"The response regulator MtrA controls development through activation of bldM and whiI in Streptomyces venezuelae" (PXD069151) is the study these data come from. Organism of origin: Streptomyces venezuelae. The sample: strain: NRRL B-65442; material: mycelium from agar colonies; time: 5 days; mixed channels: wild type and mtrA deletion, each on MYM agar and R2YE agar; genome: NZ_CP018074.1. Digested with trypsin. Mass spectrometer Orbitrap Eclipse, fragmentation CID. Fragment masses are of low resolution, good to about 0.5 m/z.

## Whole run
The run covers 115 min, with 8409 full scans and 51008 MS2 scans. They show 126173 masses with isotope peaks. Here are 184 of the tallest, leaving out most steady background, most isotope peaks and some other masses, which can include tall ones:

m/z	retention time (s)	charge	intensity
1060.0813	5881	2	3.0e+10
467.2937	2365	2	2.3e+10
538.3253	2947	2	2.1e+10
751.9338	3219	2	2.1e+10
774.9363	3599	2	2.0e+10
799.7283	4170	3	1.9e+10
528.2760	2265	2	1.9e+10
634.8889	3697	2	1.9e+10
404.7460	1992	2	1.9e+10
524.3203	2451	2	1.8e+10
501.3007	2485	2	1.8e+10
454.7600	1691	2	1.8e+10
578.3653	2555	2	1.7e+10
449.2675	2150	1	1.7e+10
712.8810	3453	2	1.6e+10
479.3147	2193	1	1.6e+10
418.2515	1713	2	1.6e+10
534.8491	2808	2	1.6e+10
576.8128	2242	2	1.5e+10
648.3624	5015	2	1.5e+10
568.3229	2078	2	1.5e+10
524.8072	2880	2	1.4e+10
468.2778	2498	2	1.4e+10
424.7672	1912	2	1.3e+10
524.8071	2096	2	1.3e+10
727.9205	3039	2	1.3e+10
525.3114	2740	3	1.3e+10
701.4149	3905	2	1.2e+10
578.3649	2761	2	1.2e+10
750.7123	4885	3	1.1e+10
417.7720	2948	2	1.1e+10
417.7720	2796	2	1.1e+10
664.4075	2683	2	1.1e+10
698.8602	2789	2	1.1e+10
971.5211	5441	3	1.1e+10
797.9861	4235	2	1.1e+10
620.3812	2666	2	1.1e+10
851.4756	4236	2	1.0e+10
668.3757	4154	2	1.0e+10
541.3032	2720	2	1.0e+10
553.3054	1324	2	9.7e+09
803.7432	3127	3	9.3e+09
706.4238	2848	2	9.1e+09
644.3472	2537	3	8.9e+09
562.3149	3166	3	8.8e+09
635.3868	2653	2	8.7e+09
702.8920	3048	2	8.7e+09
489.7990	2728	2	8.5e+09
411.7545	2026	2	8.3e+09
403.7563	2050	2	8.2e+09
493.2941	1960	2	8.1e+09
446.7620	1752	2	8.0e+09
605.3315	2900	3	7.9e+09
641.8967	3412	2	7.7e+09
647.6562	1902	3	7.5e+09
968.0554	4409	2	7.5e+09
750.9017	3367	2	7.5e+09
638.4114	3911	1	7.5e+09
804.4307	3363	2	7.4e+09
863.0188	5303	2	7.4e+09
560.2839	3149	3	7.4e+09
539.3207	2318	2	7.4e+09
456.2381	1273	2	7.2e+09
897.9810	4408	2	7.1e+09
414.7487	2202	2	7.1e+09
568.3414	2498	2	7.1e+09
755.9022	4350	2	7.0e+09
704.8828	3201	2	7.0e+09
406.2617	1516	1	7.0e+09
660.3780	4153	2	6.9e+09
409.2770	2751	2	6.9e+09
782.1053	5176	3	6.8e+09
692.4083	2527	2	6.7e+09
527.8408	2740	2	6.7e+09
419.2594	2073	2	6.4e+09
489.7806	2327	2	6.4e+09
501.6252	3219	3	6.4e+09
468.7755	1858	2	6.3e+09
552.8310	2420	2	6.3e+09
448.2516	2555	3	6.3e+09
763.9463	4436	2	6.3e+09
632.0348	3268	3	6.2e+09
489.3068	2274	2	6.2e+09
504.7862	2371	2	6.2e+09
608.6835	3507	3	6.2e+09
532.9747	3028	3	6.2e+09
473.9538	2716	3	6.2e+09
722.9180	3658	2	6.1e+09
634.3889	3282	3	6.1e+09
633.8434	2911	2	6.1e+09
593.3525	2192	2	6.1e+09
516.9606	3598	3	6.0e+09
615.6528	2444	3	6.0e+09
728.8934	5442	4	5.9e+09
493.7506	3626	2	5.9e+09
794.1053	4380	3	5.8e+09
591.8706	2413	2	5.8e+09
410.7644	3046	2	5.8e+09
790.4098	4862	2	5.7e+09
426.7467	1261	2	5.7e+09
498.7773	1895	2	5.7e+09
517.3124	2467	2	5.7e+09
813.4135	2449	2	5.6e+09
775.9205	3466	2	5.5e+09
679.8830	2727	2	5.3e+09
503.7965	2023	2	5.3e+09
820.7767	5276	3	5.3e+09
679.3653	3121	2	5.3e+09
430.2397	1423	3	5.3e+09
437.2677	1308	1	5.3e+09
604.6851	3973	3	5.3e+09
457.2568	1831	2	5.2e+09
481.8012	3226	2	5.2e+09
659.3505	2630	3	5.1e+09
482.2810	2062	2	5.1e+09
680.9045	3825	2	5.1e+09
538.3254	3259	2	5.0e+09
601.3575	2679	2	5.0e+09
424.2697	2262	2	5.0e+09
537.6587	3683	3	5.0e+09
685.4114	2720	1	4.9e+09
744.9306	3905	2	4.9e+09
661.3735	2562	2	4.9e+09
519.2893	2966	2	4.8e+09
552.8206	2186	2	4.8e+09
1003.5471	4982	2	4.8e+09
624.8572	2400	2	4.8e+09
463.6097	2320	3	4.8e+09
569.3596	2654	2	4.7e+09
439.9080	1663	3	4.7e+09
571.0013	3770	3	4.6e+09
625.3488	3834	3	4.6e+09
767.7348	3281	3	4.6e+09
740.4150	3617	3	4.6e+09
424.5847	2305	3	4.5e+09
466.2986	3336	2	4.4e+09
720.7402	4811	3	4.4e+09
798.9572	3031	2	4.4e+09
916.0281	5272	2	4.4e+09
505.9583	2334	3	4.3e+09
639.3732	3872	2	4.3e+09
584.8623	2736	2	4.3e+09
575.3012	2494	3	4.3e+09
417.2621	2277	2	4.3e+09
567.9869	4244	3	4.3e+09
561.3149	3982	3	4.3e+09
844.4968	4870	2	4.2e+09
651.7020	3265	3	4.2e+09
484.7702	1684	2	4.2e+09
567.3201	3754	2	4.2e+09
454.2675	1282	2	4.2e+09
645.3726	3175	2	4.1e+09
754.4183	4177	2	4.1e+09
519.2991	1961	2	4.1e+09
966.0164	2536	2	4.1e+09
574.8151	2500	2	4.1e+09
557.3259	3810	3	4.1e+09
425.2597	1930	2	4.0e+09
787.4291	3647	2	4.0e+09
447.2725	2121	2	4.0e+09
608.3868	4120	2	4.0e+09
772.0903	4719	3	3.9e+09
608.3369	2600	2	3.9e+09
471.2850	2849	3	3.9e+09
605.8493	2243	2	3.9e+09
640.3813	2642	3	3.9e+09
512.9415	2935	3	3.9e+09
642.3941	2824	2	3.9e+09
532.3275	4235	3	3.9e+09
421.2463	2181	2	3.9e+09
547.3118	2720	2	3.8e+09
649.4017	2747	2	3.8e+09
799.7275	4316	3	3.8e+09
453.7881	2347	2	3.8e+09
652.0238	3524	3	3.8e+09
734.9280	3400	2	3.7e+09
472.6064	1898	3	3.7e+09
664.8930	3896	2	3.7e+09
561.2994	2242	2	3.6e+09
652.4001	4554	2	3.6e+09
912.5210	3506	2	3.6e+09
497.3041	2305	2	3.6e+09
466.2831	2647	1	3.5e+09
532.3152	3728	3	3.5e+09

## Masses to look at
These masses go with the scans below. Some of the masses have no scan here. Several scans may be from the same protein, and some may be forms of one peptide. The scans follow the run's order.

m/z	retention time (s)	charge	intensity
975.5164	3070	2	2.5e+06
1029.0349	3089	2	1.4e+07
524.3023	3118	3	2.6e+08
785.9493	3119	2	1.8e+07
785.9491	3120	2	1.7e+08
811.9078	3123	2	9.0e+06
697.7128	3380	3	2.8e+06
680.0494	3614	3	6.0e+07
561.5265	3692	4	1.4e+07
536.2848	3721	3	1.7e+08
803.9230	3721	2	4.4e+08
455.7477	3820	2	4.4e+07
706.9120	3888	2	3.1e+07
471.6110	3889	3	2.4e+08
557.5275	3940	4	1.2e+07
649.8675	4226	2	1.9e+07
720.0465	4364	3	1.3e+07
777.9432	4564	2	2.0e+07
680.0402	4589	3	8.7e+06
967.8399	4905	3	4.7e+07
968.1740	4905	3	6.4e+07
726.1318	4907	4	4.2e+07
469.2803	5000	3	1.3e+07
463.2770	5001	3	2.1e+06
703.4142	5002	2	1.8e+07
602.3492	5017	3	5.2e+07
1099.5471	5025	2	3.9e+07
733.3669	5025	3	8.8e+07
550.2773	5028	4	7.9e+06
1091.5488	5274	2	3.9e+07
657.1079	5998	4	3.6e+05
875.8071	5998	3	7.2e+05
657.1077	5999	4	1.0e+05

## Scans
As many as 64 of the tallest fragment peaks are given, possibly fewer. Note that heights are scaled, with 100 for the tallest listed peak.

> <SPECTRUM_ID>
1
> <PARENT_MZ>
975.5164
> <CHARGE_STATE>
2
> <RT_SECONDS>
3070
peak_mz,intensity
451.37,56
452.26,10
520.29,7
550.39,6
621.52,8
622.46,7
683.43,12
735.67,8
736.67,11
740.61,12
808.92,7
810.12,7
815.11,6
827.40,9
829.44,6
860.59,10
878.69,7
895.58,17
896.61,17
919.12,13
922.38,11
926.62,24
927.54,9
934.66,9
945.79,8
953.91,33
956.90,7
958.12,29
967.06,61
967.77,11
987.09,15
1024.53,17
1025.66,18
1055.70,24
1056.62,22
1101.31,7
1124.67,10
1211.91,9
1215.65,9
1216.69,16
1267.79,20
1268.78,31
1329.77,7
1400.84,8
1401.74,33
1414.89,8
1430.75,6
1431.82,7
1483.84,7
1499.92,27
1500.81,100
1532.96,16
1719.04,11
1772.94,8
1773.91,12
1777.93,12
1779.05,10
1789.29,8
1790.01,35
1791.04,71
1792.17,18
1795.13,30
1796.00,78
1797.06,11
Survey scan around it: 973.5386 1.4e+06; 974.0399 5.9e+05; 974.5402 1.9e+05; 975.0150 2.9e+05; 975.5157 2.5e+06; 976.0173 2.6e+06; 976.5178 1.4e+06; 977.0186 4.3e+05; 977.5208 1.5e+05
Labelled peaks: 451.37 y1, 1499.92 b11, 926.62 b6, 1055.70 b7, 1267.79 y9, 1024.53 y6, 895.58 y5, 740.61 b4, 683.43 b3, 452.26 y1 iso1, 827.40 b5, 1215.65 b8, 927.54 b6 iso1, 735.67 y4, 1400.84 b10, 621.52 y3, 520.29 b2, 878.69 y5-17, 1329.77 b9, 1430.75 y10, 550.39 y2
Candidate peptides:
- (tmtpro)-NTYGSVEC(cam)NAVK(tmtpro) - 99%
Protein: Peptidase M4 family protein (DEJ46_27635, A0A5P2AWI7)

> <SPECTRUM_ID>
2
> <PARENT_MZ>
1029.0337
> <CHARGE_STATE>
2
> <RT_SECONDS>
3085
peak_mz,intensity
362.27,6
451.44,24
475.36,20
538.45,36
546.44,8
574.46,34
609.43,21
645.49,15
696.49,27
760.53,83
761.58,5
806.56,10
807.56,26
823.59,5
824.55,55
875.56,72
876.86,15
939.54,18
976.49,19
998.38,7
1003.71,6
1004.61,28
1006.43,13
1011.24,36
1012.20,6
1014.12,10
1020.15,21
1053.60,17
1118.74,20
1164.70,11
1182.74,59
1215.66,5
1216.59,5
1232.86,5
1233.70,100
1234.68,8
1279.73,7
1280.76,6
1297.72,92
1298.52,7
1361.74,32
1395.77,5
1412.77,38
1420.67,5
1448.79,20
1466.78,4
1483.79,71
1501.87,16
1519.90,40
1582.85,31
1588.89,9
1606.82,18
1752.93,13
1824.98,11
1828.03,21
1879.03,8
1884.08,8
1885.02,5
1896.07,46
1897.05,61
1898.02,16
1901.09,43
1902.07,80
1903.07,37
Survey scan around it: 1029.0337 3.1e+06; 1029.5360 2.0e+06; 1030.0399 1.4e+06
Labelled peaks: 1233.70 b9, 1297.72 y9, 760.53 b5, 875.56 b6, 1483.79 y11, 1182.74 y8, 824.55 y5, 1519.90 b12, 1412.77 y10, 538.45 y2, 574.46 b3, 1361.74 b10, 1582.85 y12, 1004.61 b7, 696.49 y4, 807.56 y5-17, 451.44 y1, 1020.15 parent-18^2+, 609.43 y3, 475.36 b2, 1448.79 b11, 1118.74 b8, 1606.82 b13, 939.54 y6, 1053.60 y7, 1501.87 b12-18, 645.49 b4, 1164.70 y8-18, 806.56 y5-18, 1588.89 b13-18, 1234.68 b9 iso1, 546.44 a3, 1298.52 y9 iso1, 1279.73 y9-18, 362.27 b1, 761.58 b5 iso1, 1216.59 b9-17, 1215.66 b9-18, 1395.77 y10-17, 1466.78 y11-17
Candidate peptides:
- (tmtpro)-GLVADDENDQSASK(tmtpro) - 99%
Protein: Polynucleotide kinase-phosphatase (DEJ50_07500, A0A5P2CYZ6)

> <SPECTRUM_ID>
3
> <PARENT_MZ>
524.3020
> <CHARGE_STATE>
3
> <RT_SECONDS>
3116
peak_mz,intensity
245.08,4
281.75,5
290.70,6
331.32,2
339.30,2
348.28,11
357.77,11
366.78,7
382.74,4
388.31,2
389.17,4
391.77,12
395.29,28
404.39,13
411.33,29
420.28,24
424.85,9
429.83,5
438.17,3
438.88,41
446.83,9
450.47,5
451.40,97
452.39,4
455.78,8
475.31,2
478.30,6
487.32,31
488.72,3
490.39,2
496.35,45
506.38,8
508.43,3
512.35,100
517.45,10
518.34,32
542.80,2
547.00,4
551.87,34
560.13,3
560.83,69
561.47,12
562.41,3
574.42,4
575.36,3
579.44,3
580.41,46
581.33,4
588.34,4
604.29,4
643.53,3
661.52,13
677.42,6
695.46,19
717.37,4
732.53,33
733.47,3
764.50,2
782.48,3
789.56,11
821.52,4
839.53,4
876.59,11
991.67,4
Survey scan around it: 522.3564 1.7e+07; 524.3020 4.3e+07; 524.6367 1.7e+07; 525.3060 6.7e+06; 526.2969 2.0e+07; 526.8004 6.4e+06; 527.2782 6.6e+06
Labelled peaks: 451.40 y1, 560.83 b9^2+, 580.41 y2, 496.35 b8^2+, 438.88 b7^2+, 551.87 b9-18^2+, 732.53 b5, 518.34 parent-18^3+, 487.32 b8-18^2+, 411.33 y5-18^2+, 395.29 b6^2+, 420.28 y5^2+, 695.46 y3, 661.52 b4, 404.39 b1, 391.77 y4^2+, 789.56 b6, 357.77 b5-18^2+, 348.28 y3^2+, 876.59 b7, 517.45 b2, 446.83 y6-18^2+, 455.78 y6^2+, 366.78 b5^2+, 677.42 y3-18, 452.39 y1 iso1, 581.33 y2 iso1, 821.52 y5-18, 839.53 y5, 574.42 b3, 991.67 b8, 733.47 b5 iso1, 782.48 y4, 643.53 b4-18, 764.50 y4-18
Candidate peptides:
- (tmtpro)-VIGSAGSDEK(tmtpro) - 99%
Protein: NADP-dependent oxidoreductase (DEJ50_23185, A0A5P2D541)

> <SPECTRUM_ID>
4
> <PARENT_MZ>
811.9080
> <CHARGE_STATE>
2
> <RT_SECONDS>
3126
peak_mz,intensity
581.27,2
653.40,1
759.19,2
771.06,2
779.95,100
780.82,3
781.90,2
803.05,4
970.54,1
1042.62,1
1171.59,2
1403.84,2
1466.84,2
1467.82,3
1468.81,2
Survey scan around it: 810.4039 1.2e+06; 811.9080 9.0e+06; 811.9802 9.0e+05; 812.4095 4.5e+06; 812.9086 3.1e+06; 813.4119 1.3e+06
Labelled peaks: 803.05 parent-18^2+, 970.54 b6
Candidate peptides:
- (tmtpro)-FEGGQM(ox)PLHMR - 90%
Protein: Large ribosomal subunit protein uL15 (rplO, A0A5P2DPP4)

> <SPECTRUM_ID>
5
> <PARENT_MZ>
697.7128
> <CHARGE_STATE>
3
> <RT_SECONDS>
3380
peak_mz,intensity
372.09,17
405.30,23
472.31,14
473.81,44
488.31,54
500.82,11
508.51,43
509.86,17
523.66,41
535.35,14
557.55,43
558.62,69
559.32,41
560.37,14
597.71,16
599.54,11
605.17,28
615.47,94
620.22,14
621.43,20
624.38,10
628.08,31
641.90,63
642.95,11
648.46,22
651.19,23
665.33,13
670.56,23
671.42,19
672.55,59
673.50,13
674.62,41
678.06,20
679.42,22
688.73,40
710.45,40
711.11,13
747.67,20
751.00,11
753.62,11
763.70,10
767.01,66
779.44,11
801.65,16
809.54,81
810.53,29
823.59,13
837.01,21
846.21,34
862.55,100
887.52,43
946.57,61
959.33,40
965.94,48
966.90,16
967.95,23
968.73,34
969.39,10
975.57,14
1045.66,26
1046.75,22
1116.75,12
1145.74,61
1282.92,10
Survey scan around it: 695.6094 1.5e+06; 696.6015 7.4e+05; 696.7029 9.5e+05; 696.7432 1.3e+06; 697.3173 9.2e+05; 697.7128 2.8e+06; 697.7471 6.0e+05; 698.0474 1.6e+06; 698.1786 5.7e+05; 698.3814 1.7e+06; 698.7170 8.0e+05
Labelled peaks: 862.55 b7, 615.47 y11^2+, 809.54 y7, 767.01 b13^2+, 641.90 b11^2+, 946.57 y8, 1145.74 b10, 672.55 y6, 473.81 y8^2+, 523.66 y9^2+, 559.32 y5, 959.33 b17^2+, 710.45 b12^2+, 846.21 b15^2+, 1045.66 y9, 648.46 b5, 837.01 b15-18^2+, 801.65 b14-18^2+, 560.37 y5 iso1, 472.31 y4, 975.57 b8, 673.50 y6 iso1, 1116.75 y10, 1282.92 b11
Candidate peptides:
- (tmtpro)-AGSGAVDIAVHHLSAPER - 99%
Protein: Fatty acid-binding protein DegV (DEJ46_26670, A0A5P2AZD8)

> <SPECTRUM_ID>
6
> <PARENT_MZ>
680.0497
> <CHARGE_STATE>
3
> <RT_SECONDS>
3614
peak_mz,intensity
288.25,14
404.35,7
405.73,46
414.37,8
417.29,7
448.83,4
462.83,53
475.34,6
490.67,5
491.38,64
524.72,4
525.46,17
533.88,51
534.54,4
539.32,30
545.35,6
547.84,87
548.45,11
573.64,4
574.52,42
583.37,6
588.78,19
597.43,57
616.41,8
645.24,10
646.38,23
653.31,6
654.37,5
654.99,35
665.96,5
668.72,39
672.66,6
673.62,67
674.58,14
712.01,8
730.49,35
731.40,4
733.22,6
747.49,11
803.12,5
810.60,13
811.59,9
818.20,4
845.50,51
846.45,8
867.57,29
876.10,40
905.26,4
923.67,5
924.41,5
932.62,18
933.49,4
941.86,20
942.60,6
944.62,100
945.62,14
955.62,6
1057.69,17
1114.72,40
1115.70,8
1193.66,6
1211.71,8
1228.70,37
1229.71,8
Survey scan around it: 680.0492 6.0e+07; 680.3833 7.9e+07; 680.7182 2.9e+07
Labelled peaks: 944.62 y8, 547.84 b8^2+, 673.62 b4, 491.38 b7^2+, 597.43 b9^2+, 462.83 b6^2+, 845.50 y7, 405.73 b5^2+, 574.52 b3, 1114.72 y10, 876.10 b14^2+, 1228.70 y11, 654.99 b10^2+, 730.49 y6, 588.78 b9-18^2+ or b9-17^2+, 932.62 b15^2+, 1057.69 y9, 288.25 y2, 674.58 b4 iso1, 945.62 y8 iso1, 810.60 b5, 747.49 b12^2+, 616.41 y5, 1115.70 y10 iso1, 1211.71 y11-17, 1229.71 y11 iso1, 712.01 b11^2+, 846.45 y7 iso1, 417.29 y3, 404.35 b1, 475.34 b2, 733.22 y13^2+, 545.35 y4, 923.67 b15-18^2+, 818.20 y15^2+, 731.40 y6 iso1
Candidate peptides:
- (tmtpro)-VAVVHNGIVDNAQELR - 99%
Protein: Glutamine--fructose-6-phosphate aminotransferase [isomerizing] (glmS, A0A5P2AX03)

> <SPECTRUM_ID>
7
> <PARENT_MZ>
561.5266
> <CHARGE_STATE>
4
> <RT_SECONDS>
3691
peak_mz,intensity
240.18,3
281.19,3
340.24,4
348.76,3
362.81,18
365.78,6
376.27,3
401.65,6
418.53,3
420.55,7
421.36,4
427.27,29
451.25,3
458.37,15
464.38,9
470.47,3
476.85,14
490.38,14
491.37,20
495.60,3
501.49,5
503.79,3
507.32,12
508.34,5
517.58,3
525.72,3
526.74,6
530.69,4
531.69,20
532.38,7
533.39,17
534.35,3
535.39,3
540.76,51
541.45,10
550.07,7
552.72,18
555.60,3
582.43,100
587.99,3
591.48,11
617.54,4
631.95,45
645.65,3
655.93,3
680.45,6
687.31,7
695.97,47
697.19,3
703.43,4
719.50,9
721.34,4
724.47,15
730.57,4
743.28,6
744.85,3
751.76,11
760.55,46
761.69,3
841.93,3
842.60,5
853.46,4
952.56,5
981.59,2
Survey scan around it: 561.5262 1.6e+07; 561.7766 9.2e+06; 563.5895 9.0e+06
Labelled peaks: 582.43 y10^2+, 540.76 b7^2+, 695.97 y12^2+, 760.55 y13^2+, 631.95 y11^2+, 427.27 b5^2+, 531.69 y9^2+, 491.37 b6^2+, 362.81 b4^2+, 533.39 a3, 724.47 b4, 458.37 y8^2+, 490.38 b2, 507.32 y13^3+, 591.48 b8^2+, 464.38 y12^3+, 853.46 b5, 841.93 y14^2+, 376.27 b1, 981.59 b6
Candidate peptides:
- (tmtpro)-ANAYEQVTFLGNHDM(ox)GR - 99%
Protein: 1,4-alpha-D-glucan glucanohydrolase (DEJ51_09340, A0A5P2DH33)

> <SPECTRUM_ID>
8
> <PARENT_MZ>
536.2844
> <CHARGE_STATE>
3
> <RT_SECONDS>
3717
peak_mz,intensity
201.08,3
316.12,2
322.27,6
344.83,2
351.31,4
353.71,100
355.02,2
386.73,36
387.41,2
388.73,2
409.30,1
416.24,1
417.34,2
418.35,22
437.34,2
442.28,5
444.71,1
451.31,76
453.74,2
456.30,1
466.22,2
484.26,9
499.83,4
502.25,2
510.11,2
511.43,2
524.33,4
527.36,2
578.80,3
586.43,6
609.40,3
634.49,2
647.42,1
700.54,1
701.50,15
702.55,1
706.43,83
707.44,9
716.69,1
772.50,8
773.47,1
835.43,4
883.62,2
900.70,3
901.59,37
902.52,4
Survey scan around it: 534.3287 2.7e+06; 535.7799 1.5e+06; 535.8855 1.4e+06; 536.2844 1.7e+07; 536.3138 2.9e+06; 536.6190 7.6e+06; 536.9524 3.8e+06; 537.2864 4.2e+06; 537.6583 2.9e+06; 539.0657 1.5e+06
Labelled peaks: 353.71 y6^2+, 706.43 y6, 451.31 y3, 901.59 b6, 418.35 b1 or y7^2+, 701.50 b4, 707.44 y6 iso1, 772.50 b5, 586.43 b3, 322.27 y2, 442.28 b6-18^2+, 499.83 b7^2+, 902.52 b6 iso1, 835.43 y7, 609.40 y5, 578.80 b9^2+, 344.83 y6-18^2+, 453.74 y8^2+, 702.55 b4 iso1, 773.47 b5 iso1
Candidate peptides:
- (tmtpro)-IPADAEPASEFR - 99%
Protein: Glutamine--fructose-6-phosphate aminotransferase [isomerizing] (glmS, A0A5P2AX03)

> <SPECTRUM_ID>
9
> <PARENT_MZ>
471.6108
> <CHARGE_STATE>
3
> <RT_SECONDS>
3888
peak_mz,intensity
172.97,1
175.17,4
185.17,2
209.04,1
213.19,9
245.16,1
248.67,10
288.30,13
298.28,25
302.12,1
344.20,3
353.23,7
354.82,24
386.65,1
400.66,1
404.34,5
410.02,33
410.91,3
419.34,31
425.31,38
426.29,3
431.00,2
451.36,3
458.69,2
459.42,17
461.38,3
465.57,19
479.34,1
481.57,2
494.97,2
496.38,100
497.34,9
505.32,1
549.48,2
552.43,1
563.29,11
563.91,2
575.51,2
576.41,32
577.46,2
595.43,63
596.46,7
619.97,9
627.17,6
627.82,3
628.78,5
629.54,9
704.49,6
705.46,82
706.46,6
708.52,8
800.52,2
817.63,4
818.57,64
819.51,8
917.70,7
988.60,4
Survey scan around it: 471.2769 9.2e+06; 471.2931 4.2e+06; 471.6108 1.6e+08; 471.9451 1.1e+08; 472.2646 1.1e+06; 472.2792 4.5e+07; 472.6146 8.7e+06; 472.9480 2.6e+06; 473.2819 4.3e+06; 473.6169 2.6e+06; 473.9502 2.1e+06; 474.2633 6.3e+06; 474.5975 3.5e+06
Labelled peaks: 496.38 y4, 705.46 b4, 818.57 b5, 595.43 y5, 425.31 y3, 410.02 b5^2+, 576.41 b3, 419.34 y7^2+, 298.28 y5^2+, 354.82 y6^2+, 459.42 b6^2+, 288.30 y2, 563.29 b8^2+, 248.67 y4^2+, 619.97 b9^2+, 213.19 y3^2+, 497.34 y4 iso1, 819.51 b5 iso1, 708.52 y6, 596.46 y5 iso1, 917.70 b6, 706.46 b4 iso1, 404.34 b1, 175.17 y1, 988.60 b7, 426.29 y3 iso1, 461.38 b2, 494.97 b7^2+, 577.46 b3 iso1
Candidate peptides:
- (tmtpro)-VGDELVAHLR - 99%
Protein: Alanine racemase (DEJ51_16430, A0A5P2DLB8)

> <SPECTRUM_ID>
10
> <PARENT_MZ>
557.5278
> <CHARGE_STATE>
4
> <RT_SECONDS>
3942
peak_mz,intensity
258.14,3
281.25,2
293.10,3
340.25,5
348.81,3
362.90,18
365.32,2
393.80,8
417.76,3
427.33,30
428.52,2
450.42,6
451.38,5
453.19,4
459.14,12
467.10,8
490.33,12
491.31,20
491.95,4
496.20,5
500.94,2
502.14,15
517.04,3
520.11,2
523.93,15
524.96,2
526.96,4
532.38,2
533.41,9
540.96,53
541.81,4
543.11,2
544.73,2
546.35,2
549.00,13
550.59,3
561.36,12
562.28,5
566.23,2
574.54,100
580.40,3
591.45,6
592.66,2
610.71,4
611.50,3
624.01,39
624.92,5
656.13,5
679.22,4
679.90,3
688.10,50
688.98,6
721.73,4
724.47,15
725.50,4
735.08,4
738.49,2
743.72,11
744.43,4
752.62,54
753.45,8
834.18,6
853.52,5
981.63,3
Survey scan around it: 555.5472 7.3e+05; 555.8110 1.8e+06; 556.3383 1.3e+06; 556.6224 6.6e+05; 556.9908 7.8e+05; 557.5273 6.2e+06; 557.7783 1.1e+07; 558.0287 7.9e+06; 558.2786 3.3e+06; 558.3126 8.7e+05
Compared with scan 7, the neutral mass is about 16.00 Da lighter. Shared peaks include scan 7's b2, b4, b5, b5^2+, b6, b6^2+, b7^2+ and b8^2+. Moved by the same mass, divided by the ion's charge: that scan's y8^2+ to 450.42, y9^2+ to 523.93, y10^2+ to 574.54, y11^2+ to 624.01, y12^2+ to 688.10.
Labelled peaks: 574.54 y10^2+, 752.62 y13^2+, 540.96 b7^2+, 688.10 y12^2+, 624.01 y11^2+, 427.33 b5^2+, 491.31 b6^2+, 362.90 b4^2+ or y3, 724.47 b4, 502.14 y13^3+, 523.93 y9^2+, 561.36 b3, 459.14 y12^3+, 490.33 b2, 743.72 y13-18^2+ or y13-17^2+, 533.41 a3, 450.42 y8^2+, 591.45 b8^2+, 853.52 b5, 562.28 b3 iso1, 725.50 b4 iso1, 981.63 b6
Candidate peptides:
- (tmtpro)-ANAYEQVTFLGNHDMGR - 99%
Protein: 1,4-alpha-D-glucan glucanohydrolase (DEJ51_09340, A0A5P2DH33)

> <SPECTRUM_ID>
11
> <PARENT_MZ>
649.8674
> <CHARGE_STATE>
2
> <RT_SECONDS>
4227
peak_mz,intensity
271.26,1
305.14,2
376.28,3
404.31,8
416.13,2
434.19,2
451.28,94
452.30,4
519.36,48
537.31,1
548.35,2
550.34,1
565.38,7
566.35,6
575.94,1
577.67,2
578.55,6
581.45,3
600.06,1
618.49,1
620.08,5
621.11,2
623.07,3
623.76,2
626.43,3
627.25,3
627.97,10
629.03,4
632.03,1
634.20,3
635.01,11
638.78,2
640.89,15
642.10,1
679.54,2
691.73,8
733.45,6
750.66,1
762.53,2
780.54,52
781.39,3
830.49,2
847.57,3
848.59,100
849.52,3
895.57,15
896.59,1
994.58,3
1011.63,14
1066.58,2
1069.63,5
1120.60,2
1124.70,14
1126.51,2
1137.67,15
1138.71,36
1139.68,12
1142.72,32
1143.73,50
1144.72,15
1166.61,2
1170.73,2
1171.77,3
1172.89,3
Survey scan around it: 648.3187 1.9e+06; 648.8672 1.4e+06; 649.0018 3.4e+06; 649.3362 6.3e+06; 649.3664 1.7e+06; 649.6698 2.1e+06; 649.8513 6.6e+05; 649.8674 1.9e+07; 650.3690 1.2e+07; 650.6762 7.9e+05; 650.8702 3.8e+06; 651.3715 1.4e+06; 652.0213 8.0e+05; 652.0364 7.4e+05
Labelled peaks: 848.59 b5, 451.28 y3, 780.54 y6, 519.36 b2, 640.89 parent-18^2+, 895.57 y7, 1124.70 b7, 1011.63 b6, 404.31 b1, 733.45 b4, 452.30 y3 iso1, 781.39 y6 iso1, 849.52 b5 iso1, 376.28 a1, 994.58 b6-17, 434.19 y3-17, 548.35 y4-18, 896.59 y7 iso1
Candidate peptides:
- (tmtpro)-VDTLDYLR - 99%
Protein: Fatty acid-binding protein DegV (DEJ46_26670, A0A5P2AZD8)

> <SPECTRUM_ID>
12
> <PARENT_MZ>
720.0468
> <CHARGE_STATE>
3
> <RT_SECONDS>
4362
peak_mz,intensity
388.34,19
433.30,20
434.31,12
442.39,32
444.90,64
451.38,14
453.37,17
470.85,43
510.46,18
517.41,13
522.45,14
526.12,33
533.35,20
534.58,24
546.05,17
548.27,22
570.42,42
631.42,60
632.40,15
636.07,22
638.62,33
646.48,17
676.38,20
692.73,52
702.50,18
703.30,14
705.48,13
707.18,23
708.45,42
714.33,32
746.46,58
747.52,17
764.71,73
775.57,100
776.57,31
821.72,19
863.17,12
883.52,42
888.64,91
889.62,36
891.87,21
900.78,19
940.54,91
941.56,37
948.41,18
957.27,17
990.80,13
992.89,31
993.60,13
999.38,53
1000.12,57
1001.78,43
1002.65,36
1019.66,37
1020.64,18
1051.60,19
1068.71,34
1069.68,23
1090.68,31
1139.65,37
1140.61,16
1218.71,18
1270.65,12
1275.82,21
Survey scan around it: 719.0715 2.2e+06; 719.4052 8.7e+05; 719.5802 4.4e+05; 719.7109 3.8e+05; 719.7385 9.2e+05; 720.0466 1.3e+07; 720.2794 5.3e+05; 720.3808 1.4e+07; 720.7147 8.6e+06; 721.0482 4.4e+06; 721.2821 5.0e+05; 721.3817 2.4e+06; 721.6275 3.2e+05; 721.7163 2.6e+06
Labelled peaks: 775.57 b4, 888.64 b5, 940.54 y9, 764.71 b11^2+, 631.42 y6, 746.46 y7, 692.73 y13^2+, 470.85 y9^2+, 883.52 y8, 570.42 y11^2+, 1139.65 y11, 1019.66 b6, 941.56 y9 iso1, 889.62 b5 iso1, 1068.71 y10, 638.62 b9^2+, 442.39 y8^2+, 714.33 parent-18^3+, 1090.68 b7, 992.89 b16^2+, 776.57 b4 iso1, 1069.68 y10 iso1, 707.18 b10^2+, 636.07 y12^2+, 1275.82 b9, 533.35 b2, 433.30 y8-18^2+, 900.78 b14^2+, 1051.60 y10-17, 821.72 b12^2+, 1020.64 b6 iso1, 1218.71 b8, 957.27 b15^2+, 646.48 b3, 747.52 y7 iso1, 546.05 b7^2+, 1140.61 y11 iso1, 632.40 y6 iso1, 517.41 y5, 1270.65 y12, 863.17 y16^2+
Candidate peptides:
- (tmtpro)-EVLELMAQGHDNGTIAR - 99%
Protein: DNA-binding response regulator (DEJ46_21685, A0A5P2AWV1)

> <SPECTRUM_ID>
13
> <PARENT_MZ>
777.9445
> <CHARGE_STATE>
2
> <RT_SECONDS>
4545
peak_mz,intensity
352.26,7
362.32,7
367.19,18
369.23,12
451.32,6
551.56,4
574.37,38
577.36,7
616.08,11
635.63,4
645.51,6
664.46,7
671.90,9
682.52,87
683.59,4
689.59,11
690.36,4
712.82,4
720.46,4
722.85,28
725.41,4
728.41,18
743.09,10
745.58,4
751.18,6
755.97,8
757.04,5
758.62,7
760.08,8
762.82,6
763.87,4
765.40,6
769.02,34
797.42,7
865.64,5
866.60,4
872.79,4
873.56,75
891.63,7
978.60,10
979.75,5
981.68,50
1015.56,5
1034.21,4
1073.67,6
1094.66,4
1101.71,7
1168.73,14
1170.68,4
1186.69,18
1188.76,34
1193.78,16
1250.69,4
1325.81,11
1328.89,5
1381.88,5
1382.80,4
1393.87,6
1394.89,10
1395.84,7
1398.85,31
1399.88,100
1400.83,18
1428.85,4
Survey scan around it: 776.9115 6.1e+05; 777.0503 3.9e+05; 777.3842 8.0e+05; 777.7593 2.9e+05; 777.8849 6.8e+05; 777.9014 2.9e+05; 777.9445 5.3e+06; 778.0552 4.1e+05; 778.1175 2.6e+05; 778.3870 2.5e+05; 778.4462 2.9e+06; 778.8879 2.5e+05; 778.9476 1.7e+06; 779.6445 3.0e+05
Labelled peaks: 682.52 y6, 873.56 b6, 981.68 y9, 574.37 b3, 769.02 parent-18^2+, 1186.69 b9, 1193.78 y11, 1168.73 b9-18, 369.23 y3, 758.62 b5, 352.26 y3-17, 362.32 b1, 664.46 y6-18, 645.51 b4, 1073.67 b8, 683.59 y6 iso1
Candidate peptides:
- (tmtpro)-GPDALDLSLPPR - 99%
Protein: Uncharacterized protein (DEJ46_34735, A0A5P2B1L4)

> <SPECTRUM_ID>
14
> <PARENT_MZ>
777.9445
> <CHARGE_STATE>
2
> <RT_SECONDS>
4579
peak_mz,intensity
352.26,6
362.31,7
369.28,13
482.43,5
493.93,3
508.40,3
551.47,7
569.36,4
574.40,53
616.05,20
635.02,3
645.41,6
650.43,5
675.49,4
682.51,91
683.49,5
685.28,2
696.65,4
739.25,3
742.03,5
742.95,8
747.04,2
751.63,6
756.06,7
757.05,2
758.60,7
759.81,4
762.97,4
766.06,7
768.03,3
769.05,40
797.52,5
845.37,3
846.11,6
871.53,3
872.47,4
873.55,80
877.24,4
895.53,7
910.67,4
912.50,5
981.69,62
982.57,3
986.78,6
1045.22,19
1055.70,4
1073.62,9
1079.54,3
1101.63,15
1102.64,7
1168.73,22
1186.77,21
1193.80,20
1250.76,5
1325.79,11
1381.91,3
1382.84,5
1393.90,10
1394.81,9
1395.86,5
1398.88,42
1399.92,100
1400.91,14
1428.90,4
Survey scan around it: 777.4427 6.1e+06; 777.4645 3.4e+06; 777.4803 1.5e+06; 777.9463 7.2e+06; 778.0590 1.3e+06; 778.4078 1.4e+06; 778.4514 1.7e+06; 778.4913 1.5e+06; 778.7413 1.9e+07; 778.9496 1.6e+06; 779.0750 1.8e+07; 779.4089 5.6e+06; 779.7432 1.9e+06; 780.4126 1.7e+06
The same precursor as scan 13. Shared peaks include that scan's b5, b6, b8, b9, y3, y6, y9 and y11.
Labelled peaks: 682.51 y6, 873.55 b6, 981.69 y9, 574.40 b3, 769.05 parent-18^2+, 1168.73 b9-18, 1186.77 b9, 1193.80 y11, 369.28 y3, 1073.62 b8, 362.31 b1, 758.60 b5, 551.47 y5-18, 352.26 y3-17, 645.41 b4, 482.43 y4, 797.52 y7, 683.49 y6 iso1, 1055.70 b8-18, 569.36 y5, 910.67 y8, 982.57 y9 iso1
Candidate peptides:
- (tmtpro)-GPDALDLSLPPR - 99%
Protein: Uncharacterized protein (DEJ46_34735, A0A5P2B1L4)

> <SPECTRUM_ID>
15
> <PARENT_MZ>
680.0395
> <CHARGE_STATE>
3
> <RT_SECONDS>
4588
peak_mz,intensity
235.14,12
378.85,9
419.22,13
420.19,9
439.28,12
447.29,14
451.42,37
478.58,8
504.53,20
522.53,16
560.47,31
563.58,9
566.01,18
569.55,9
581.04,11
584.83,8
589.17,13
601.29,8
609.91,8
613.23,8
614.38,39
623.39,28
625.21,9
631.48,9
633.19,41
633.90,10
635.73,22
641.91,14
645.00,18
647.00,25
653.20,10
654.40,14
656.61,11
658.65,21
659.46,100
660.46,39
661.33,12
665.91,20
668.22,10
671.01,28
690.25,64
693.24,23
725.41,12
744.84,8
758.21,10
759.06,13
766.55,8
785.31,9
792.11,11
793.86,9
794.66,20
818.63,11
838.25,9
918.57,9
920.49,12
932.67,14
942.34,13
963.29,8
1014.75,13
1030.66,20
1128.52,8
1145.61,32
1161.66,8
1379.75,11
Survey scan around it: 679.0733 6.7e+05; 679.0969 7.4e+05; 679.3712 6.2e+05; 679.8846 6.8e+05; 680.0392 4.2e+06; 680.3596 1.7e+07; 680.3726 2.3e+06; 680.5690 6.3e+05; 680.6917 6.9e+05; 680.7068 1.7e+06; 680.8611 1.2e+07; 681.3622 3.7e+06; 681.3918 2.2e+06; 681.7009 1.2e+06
Labelled peaks: 659.46 b4, 690.25 b10^2+ or y11^2+, 633.19 b9^2+ or y10-18^2+, 660.46 y5, 451.42 y7^2+, 1145.61 y9, 560.47 b3, 1030.66 y8, 447.29 b6^2+, 932.67 b14^2+, 641.91 y10^2+, 725.41 b11^2+, 661.33 y5 iso1, 818.63 b12^2+, 1379.75 y11, 569.55 b8^2+, 631.48 a4, 1128.52 y9-17
Candidate peptides:
- (tmtpro)-LAAVPHDEQLAWLDR - 99%
Protein: Polynucleotide kinase-phosphatase (DEJ50_07500, A0A5P2CYZ6)

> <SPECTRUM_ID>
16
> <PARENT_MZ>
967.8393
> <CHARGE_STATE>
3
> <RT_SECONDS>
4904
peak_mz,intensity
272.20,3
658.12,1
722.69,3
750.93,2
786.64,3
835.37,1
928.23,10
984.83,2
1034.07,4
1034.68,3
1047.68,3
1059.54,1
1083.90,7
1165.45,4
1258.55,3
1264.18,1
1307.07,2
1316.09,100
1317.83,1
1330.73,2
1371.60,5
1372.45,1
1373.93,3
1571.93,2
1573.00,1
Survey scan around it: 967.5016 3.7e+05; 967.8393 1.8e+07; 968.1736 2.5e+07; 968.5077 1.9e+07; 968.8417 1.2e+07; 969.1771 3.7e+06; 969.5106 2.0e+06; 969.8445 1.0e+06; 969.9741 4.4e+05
Labelled peaks: 1316.09 b22^2+, 928.23 b15^2+, 1083.90 b18^2+, 1034.07 b17^2+, 1165.45 b19^2+, 786.64 b12^2+, 1047.68 y9, 1258.55 b21^2+, 272.20 y2, 722.69 b10^2+, 1571.93 b12, 984.83 b16^2+, 1330.73 y12, 1573.00 b12 iso1
Candidate peptides:
- (tmtpro)-AWLGRPSLEEGAPADLVVYGEDPR - 90%
Protein: Amidohydrolase (DEJ46_30515, A0A5P2AZ38)

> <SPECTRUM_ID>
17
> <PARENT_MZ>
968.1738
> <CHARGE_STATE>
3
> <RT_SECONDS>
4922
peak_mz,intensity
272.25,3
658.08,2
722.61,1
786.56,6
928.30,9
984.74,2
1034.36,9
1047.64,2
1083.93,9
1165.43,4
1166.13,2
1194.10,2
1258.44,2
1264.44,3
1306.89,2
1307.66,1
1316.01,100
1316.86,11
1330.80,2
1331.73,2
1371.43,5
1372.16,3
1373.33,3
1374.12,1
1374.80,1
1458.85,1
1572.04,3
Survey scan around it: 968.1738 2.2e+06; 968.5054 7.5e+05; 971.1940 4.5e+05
Labelled peaks: 1316.01 b22^2+, 928.30 b15^2+, 1083.93 b18^2+, 1034.36 b17^2+, 786.56 b12^2+, 1165.43 b19^2+, 1572.04 b12, 272.25 y2, 1330.80 y12, 1047.64 y9, 984.74 b16^2+, 1258.44 b21^2+, 1331.73 y12 iso1, 1458.85 y14
Candidate peptides:
- (tmtpro)-AWLGRPSLEEGAPADLVVYGEDPR isolated at M+1 - 90%
Protein: Amidohydrolase (DEJ46_30515, A0A5P2AZ38)

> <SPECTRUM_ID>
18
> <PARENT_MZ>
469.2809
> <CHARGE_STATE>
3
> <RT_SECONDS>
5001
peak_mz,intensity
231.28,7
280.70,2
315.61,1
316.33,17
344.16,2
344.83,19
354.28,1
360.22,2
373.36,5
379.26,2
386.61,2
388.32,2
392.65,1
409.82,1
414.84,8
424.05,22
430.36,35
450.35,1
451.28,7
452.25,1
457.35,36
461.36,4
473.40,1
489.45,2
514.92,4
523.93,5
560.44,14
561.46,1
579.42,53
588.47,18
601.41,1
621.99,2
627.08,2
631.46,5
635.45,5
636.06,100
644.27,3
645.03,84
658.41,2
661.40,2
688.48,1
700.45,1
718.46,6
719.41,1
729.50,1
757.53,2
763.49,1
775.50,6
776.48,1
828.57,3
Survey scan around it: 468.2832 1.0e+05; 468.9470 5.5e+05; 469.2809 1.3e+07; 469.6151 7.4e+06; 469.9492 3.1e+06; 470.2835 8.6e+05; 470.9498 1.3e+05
Labelled peaks: 636.06 b11-18^2+, 645.03 b11^2+, 579.42 b10-18^2+, 424.05 b7^2+, 344.83 b5^2+, 588.47 b10^2+, 316.33 b4^2+, 560.44 y5 or b3, 231.28 y2, 718.46 y7, 775.50 y8, 631.46 b4, 373.36 b6^2+, 523.93 b9^2+, 514.92 b9-18^2+, 489.45 b2, 661.40 y6, 776.48 y8 iso1, 719.41 y7 iso1
Candidate peptides:
- (tmtpro)-IAAAGGTVTELV - 90%
Protein: Large ribosomal subunit protein uL15 (rplO, A0A5P2DPP4)

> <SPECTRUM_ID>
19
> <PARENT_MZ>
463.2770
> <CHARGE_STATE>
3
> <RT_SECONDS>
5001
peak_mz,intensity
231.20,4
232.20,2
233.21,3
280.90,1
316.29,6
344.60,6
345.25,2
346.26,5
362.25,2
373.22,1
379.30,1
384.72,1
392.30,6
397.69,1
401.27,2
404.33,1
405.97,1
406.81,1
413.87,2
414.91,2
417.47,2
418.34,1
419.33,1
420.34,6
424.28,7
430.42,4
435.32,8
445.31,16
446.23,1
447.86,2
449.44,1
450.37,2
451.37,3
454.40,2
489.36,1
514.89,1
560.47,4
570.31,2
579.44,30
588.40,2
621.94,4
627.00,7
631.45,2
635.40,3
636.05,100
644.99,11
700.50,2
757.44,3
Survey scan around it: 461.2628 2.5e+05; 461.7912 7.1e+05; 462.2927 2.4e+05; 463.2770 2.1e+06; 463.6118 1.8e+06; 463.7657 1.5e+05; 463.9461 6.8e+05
Labelled peaks: 636.05 b11^2+, 579.44 b10^2+, 627.00 b11-18^2+, 560.47 b3, 231.20 y2, 757.44 y8
Candidate peptides:
- (tmtpro)-IAAAGGTVT(-h2o)ELV - 30%
- (tmtpro)-IAAAGGT(-h2o)VTELV - 5%
The fragments leave the site open.
Protein: Large ribosomal subunit protein uL15 (rplO, A0A5P2DPP4), if the peptide is right

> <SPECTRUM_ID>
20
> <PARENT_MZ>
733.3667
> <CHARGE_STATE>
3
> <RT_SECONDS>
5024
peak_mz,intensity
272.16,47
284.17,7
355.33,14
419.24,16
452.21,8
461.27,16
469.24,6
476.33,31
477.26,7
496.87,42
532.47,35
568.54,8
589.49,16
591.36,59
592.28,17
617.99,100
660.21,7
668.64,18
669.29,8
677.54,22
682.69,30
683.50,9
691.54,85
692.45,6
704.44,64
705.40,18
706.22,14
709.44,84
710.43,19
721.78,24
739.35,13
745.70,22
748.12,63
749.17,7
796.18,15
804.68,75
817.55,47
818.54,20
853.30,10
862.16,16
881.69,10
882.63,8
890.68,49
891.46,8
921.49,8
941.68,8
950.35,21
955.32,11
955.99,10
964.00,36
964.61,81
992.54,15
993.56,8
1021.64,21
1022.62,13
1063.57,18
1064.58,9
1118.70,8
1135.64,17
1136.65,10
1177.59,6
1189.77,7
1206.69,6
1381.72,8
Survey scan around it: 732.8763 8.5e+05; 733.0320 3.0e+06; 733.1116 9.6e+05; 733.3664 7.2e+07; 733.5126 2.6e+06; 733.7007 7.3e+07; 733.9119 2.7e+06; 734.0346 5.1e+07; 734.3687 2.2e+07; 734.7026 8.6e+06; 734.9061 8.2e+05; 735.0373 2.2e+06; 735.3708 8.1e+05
Labelled peaks: 617.99 b9^2+, 691.54 b10^2+, 964.61 y8, 804.68 b12^2+, 704.44 y6, 748.12 b11^2+, 591.36 y5, 890.68 b14^2+, 817.55 y7, 272.16 y2, 964.00 b15^2+, 532.47 b7^2+, 476.33 y4, 1021.64 y9, 818.54 y7 iso1, 668.64 y12^2+, 1063.57 b7, 705.40 y6 iso1, 1135.64 y10, 592.28 y5 iso1, 419.24 y3, 862.16 b13^2+, 589.49 b8^2+, 1022.62 y9 iso1, 955.32 b15-18^2+, 881.69 b14-18^2+, 1136.65 y10 iso1, 1064.58 b7 iso1, 1381.72 b10, 452.21 b1, 1118.70 y10-17, 568.54 y10^2+, 477.26 y4 iso1, 1177.59 b8
Candidate peptides:
- (tmtpro)-M(ox)AQPDAENGFLLDGFPR - 98%
Protein: Adenylate kinase (adk, A0A5P2BEU9)

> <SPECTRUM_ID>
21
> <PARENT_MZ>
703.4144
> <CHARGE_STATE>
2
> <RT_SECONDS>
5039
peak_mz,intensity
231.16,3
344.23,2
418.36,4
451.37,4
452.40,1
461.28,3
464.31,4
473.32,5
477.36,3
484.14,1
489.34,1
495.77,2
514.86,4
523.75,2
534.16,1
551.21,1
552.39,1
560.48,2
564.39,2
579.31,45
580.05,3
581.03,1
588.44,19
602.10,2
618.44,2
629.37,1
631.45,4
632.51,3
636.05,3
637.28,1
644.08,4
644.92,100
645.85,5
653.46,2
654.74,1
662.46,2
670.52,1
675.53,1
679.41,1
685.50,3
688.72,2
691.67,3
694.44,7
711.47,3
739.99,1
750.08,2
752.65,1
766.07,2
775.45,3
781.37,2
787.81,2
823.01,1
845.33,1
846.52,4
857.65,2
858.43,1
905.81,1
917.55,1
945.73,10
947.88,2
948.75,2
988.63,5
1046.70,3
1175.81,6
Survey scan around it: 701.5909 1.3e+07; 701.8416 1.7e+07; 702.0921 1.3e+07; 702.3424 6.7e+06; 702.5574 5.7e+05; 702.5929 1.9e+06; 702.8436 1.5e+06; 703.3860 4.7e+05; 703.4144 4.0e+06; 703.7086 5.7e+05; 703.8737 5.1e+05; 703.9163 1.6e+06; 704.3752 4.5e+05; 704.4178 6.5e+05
The same neutral mass as scan 18, in a different charge state. Shared peaks include that scan's b4, b10^2+, y2 and y8.
Labelled peaks: 588.44 b10^2+, 945.73 b8, 694.44 parent-18^2+, 1175.81 b10, 988.63 y11, 631.45 b4, 418.36 b1, 775.45 y8, 1046.70 b9, 461.28 y4, 231.16 y2
Candidate peptides:
- (tmtpro)-IAAAGGTVTELV - 90%
Protein: Large ribosomal subunit protein uL15 (rplO, A0A5P2DPP4)

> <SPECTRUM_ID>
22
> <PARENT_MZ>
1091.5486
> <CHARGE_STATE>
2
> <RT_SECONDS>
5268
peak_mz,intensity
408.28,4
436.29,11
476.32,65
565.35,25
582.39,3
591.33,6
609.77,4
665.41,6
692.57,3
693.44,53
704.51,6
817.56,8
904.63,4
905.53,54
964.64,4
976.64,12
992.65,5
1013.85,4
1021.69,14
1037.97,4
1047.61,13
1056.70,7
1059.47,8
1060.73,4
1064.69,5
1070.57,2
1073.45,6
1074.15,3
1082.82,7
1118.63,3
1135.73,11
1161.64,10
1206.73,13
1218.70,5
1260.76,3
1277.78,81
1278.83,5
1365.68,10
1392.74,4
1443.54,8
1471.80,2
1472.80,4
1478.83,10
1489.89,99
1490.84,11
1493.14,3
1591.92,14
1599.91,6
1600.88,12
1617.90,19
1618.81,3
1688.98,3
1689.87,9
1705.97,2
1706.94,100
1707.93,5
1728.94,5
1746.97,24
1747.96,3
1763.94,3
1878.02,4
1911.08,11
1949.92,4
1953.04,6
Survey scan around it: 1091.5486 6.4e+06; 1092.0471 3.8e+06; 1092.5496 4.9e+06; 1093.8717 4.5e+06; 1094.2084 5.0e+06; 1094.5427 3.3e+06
Compared with scan 20, this peptide measures about 16.00 Da lighter. Shared peaks include scan 20's y4, y5, y7, y8, y9 and y10. Moved by the same mass: that scan's b1 to 436.29, b7 to 1047.61, b8 to 1161.64, b10 to 1365.68.
Labelled peaks: 1706.94 b13, 476.32 y4, 1746.97 y16, 1021.69 y9, 1591.92 b12, 1047.61 b7, 1911.08 b15, 436.29 b1, 1135.73 y10, 1161.64 b8, 1478.83 b11, 1365.68 b10, 1689.87 b13-17, 817.56 y7, 1082.82 parent-18^2+, 591.33 y5, 1728.94 y16-18, 1707.93 b13 iso1, 1218.70 b9, 408.28 a1, 964.64 y8, 1118.63 y10-17, 1688.98 b13-18, 1763.94 b14, 1747.96 y16 iso1
Candidate peptides:
- (tmtpro)-MAQPDAENGFLLDGFPR - 95%
- (tmtpro)-MAQPDEANGFLLDGFPR - 5%
These differ by one swap of neighbours.
Protein: Adenylate kinase (adk, A0A5P2BEU9)

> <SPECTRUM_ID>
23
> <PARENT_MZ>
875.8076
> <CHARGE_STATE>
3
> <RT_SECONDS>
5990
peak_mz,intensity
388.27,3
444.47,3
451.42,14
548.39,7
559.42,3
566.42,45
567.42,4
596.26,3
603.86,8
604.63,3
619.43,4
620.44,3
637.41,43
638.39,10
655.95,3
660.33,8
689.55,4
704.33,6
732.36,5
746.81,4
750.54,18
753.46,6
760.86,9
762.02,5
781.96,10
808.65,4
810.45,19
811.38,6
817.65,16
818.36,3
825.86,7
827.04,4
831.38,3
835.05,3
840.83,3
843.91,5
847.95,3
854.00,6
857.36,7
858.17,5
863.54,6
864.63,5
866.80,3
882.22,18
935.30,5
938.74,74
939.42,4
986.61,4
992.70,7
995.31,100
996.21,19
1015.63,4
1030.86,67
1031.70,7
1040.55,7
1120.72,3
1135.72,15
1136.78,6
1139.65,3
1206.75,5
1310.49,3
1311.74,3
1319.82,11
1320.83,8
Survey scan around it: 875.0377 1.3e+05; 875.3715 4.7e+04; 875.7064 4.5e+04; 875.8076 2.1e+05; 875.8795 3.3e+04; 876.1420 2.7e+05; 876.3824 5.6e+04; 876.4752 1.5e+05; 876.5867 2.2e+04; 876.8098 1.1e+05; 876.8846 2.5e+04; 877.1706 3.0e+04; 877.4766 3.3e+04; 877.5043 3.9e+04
Labelled peaks: 938.74 b15^2+, 882.22 b14^2+, 750.54 y4, 817.65 b13^2+, 451.42 y1, 1319.82 b9, 781.96 b12^2+, 660.33 b9^2+, 603.86 b8^2+, 1320.83 b9 iso1, 992.70 y6, 854.00 y14^2+, 753.46 b11^2+, 1206.75 b8, 1120.72 y8
Candidate peptides:
- (tmtpro)-MPAEWTVSLGEGAELVAEK(tmtpro) - 99%
Protein: Probable acetyl-CoA acetyltransferase (DEJ46_02975, A0A5P2AKR0)

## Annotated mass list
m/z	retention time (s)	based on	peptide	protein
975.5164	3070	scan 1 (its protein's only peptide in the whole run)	(tmtpro)-NTYGSVEC(cam)NAVK(tmtpro)	Peptidase M4 family protein (A0A5P2AWI7) (rests on one peptide)
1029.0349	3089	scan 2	(tmtpro)-GLVADDENDQSASK(tmtpro)	Polynucleotide kinase-phosphatase (A0A5P2CYZ6)
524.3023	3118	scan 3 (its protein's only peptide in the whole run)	(tmtpro)-VIGSAGSDEK(tmtpro)	NADP-dependent oxidoreductase (A0A5P2D541) (rests on one peptide)
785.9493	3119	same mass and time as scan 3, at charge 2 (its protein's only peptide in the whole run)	(tmtpro)-VIGSAGSDEK(tmtpro)	NADP-dependent oxidoreductase (A0A5P2D541) (rests on one peptide)
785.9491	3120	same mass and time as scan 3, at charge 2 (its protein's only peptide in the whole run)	(tmtpro)-VIGSAGSDEK(tmtpro)	NADP-dependent oxidoreductase (A0A5P2D541) (rests on one peptide)
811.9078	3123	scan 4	(tmtpro)-FEGGQM(ox)PLHMR	rplO
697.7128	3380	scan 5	(tmtpro)-AGSGAVDIAVHHLSAPER	Fatty acid-binding protein DegV (A0A5P2AZD8)
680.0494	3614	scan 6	(tmtpro)-VAVVHNGIVDNAQELR	glmS
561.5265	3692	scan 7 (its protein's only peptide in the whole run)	(tmtpro)-ANAYEQVTFLGNHDM(ox)GR	1,4-alpha-D-glucan glucanohydrolase (A0A5P2DH33) (rests on one peptide)
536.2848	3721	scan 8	(tmtpro)-IPADAEPASEFR	glmS
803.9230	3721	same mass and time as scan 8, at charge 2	(tmtpro)-IPADAEPASEFR	glmS
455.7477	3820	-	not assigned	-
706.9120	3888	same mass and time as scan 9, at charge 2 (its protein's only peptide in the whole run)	(tmtpro)-VGDELVAHLR	Alanine racemase (A0A5P2DLB8) (rests on one peptide)
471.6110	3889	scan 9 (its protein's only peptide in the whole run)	(tmtpro)-VGDELVAHLR	Alanine racemase (A0A5P2DLB8) (rests on one peptide)
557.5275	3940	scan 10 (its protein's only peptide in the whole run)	(tmtpro)-ANAYEQVTFLGNHDMGR	1,4-alpha-D-glucan glucanohydrolase (A0A5P2DH33) (rests on one peptide)
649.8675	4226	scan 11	(tmtpro)-VDTLDYLR	Fatty acid-binding protein DegV (A0A5P2AZD8)
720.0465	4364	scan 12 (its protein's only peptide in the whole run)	(tmtpro)-EVLELMAQGHDNGTIAR	DNA-binding response regulator (A0A5P2AWV1) (rests on one peptide)
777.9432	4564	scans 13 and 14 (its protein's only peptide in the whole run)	(tmtpro)-GPDALDLSLPPR	Uncharacterized protein (A0A5P2B1L4) (rests on one peptide)
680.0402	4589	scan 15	(tmtpro)-LAAVPHDEQLAWLDR	Polynucleotide kinase-phosphatase (A0A5P2CYZ6)
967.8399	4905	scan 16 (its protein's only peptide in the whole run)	(tmtpro)-AWLGRPSLEEGAPADLVVYGEDPR	Amidohydrolase (A0A5P2AZ38) (rests on one peptide)
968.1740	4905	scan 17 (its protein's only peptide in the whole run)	(tmtpro)-AWLGRPSLEEGAPADLVVYGEDPR isolated at M+1	Amidohydrolase (A0A5P2AZ38) (rests on one peptide)
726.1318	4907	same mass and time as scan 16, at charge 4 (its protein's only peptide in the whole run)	(tmtpro)-AWLGRPSLEEGAPADLVVYGEDPR	Amidohydrolase (A0A5P2AZ38) (rests on one peptide)
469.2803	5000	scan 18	(tmtpro)-IAAAGGTVTELV	rplO
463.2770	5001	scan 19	(tmtpro)-IAAAGGTVT(-h2o)ELV (only a guess)	rplO, if the peptide is right
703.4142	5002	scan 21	(tmtpro)-IAAAGGTVTELV	rplO
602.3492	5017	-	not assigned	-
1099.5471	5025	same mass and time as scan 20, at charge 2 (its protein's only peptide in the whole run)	(tmtpro)-M(ox)AQPDAENGFLLDGFPR	adk (rests on one peptide)
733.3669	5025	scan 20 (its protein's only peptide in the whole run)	(tmtpro)-M(ox)AQPDAENGFLLDGFPR	adk (rests on one peptide)
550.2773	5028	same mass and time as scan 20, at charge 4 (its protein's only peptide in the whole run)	(tmtpro)-M(ox)AQPDAENGFLLDGFPR	adk (rests on one peptide)
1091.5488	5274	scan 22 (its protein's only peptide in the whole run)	(tmtpro)-MAQPDAENGFLLDGFPR	adk (rests on one peptide)
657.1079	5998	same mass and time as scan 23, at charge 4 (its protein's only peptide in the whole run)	(tmtpro)-MPAEWTVSLGEGAELVAEK(tmtpro)	Probable acetyl-CoA acetyltransferase (A0A5P2AKR0) (rests on one peptide)
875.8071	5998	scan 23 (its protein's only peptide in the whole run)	(tmtpro)-MPAEWTVSLGEGAELVAEK(tmtpro)	Probable acetyl-CoA acetyltransferase (A0A5P2AKR0) (rests on one peptide)
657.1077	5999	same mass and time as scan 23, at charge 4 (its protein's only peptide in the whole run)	(tmtpro)-MPAEWTVSLGEGAELVAEK(tmtpro)	Probable acetyl-CoA acetyltransferase (A0A5P2AKR0) (rests on one peptide)

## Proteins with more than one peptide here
- Scans 2 and 15: 2 peptides of Polynucleotide kinase-phosphatase (DEJ50_07500, A0A5P2CYZ6). These scans cover residues 54-67 and 693-707 of its 854 residues.
- Scans 4, 18 and 21: 2 peptides of Large ribosomal subunit protein uL15 (rplO, A0A5P2DPP4). These scans cover residues 53-63 and 140-151 of its 151 residues. Scan 19 may belong here too.
- Scans 5 and 11: 2 peptides of Fatty acid-binding protein DegV (DEJ46_26670, A0A5P2AZD8). These scans cover residues 161-168 and 221-238 of its 281 residues.
- Scans 6 and 8: 2 peptides of Glutamine--fructose-6-phosphate aminotransferase [isomerizing] (glmS, A0A5P2AX03). These scans cover residues 96-111 and 322-333 of its 605 residues.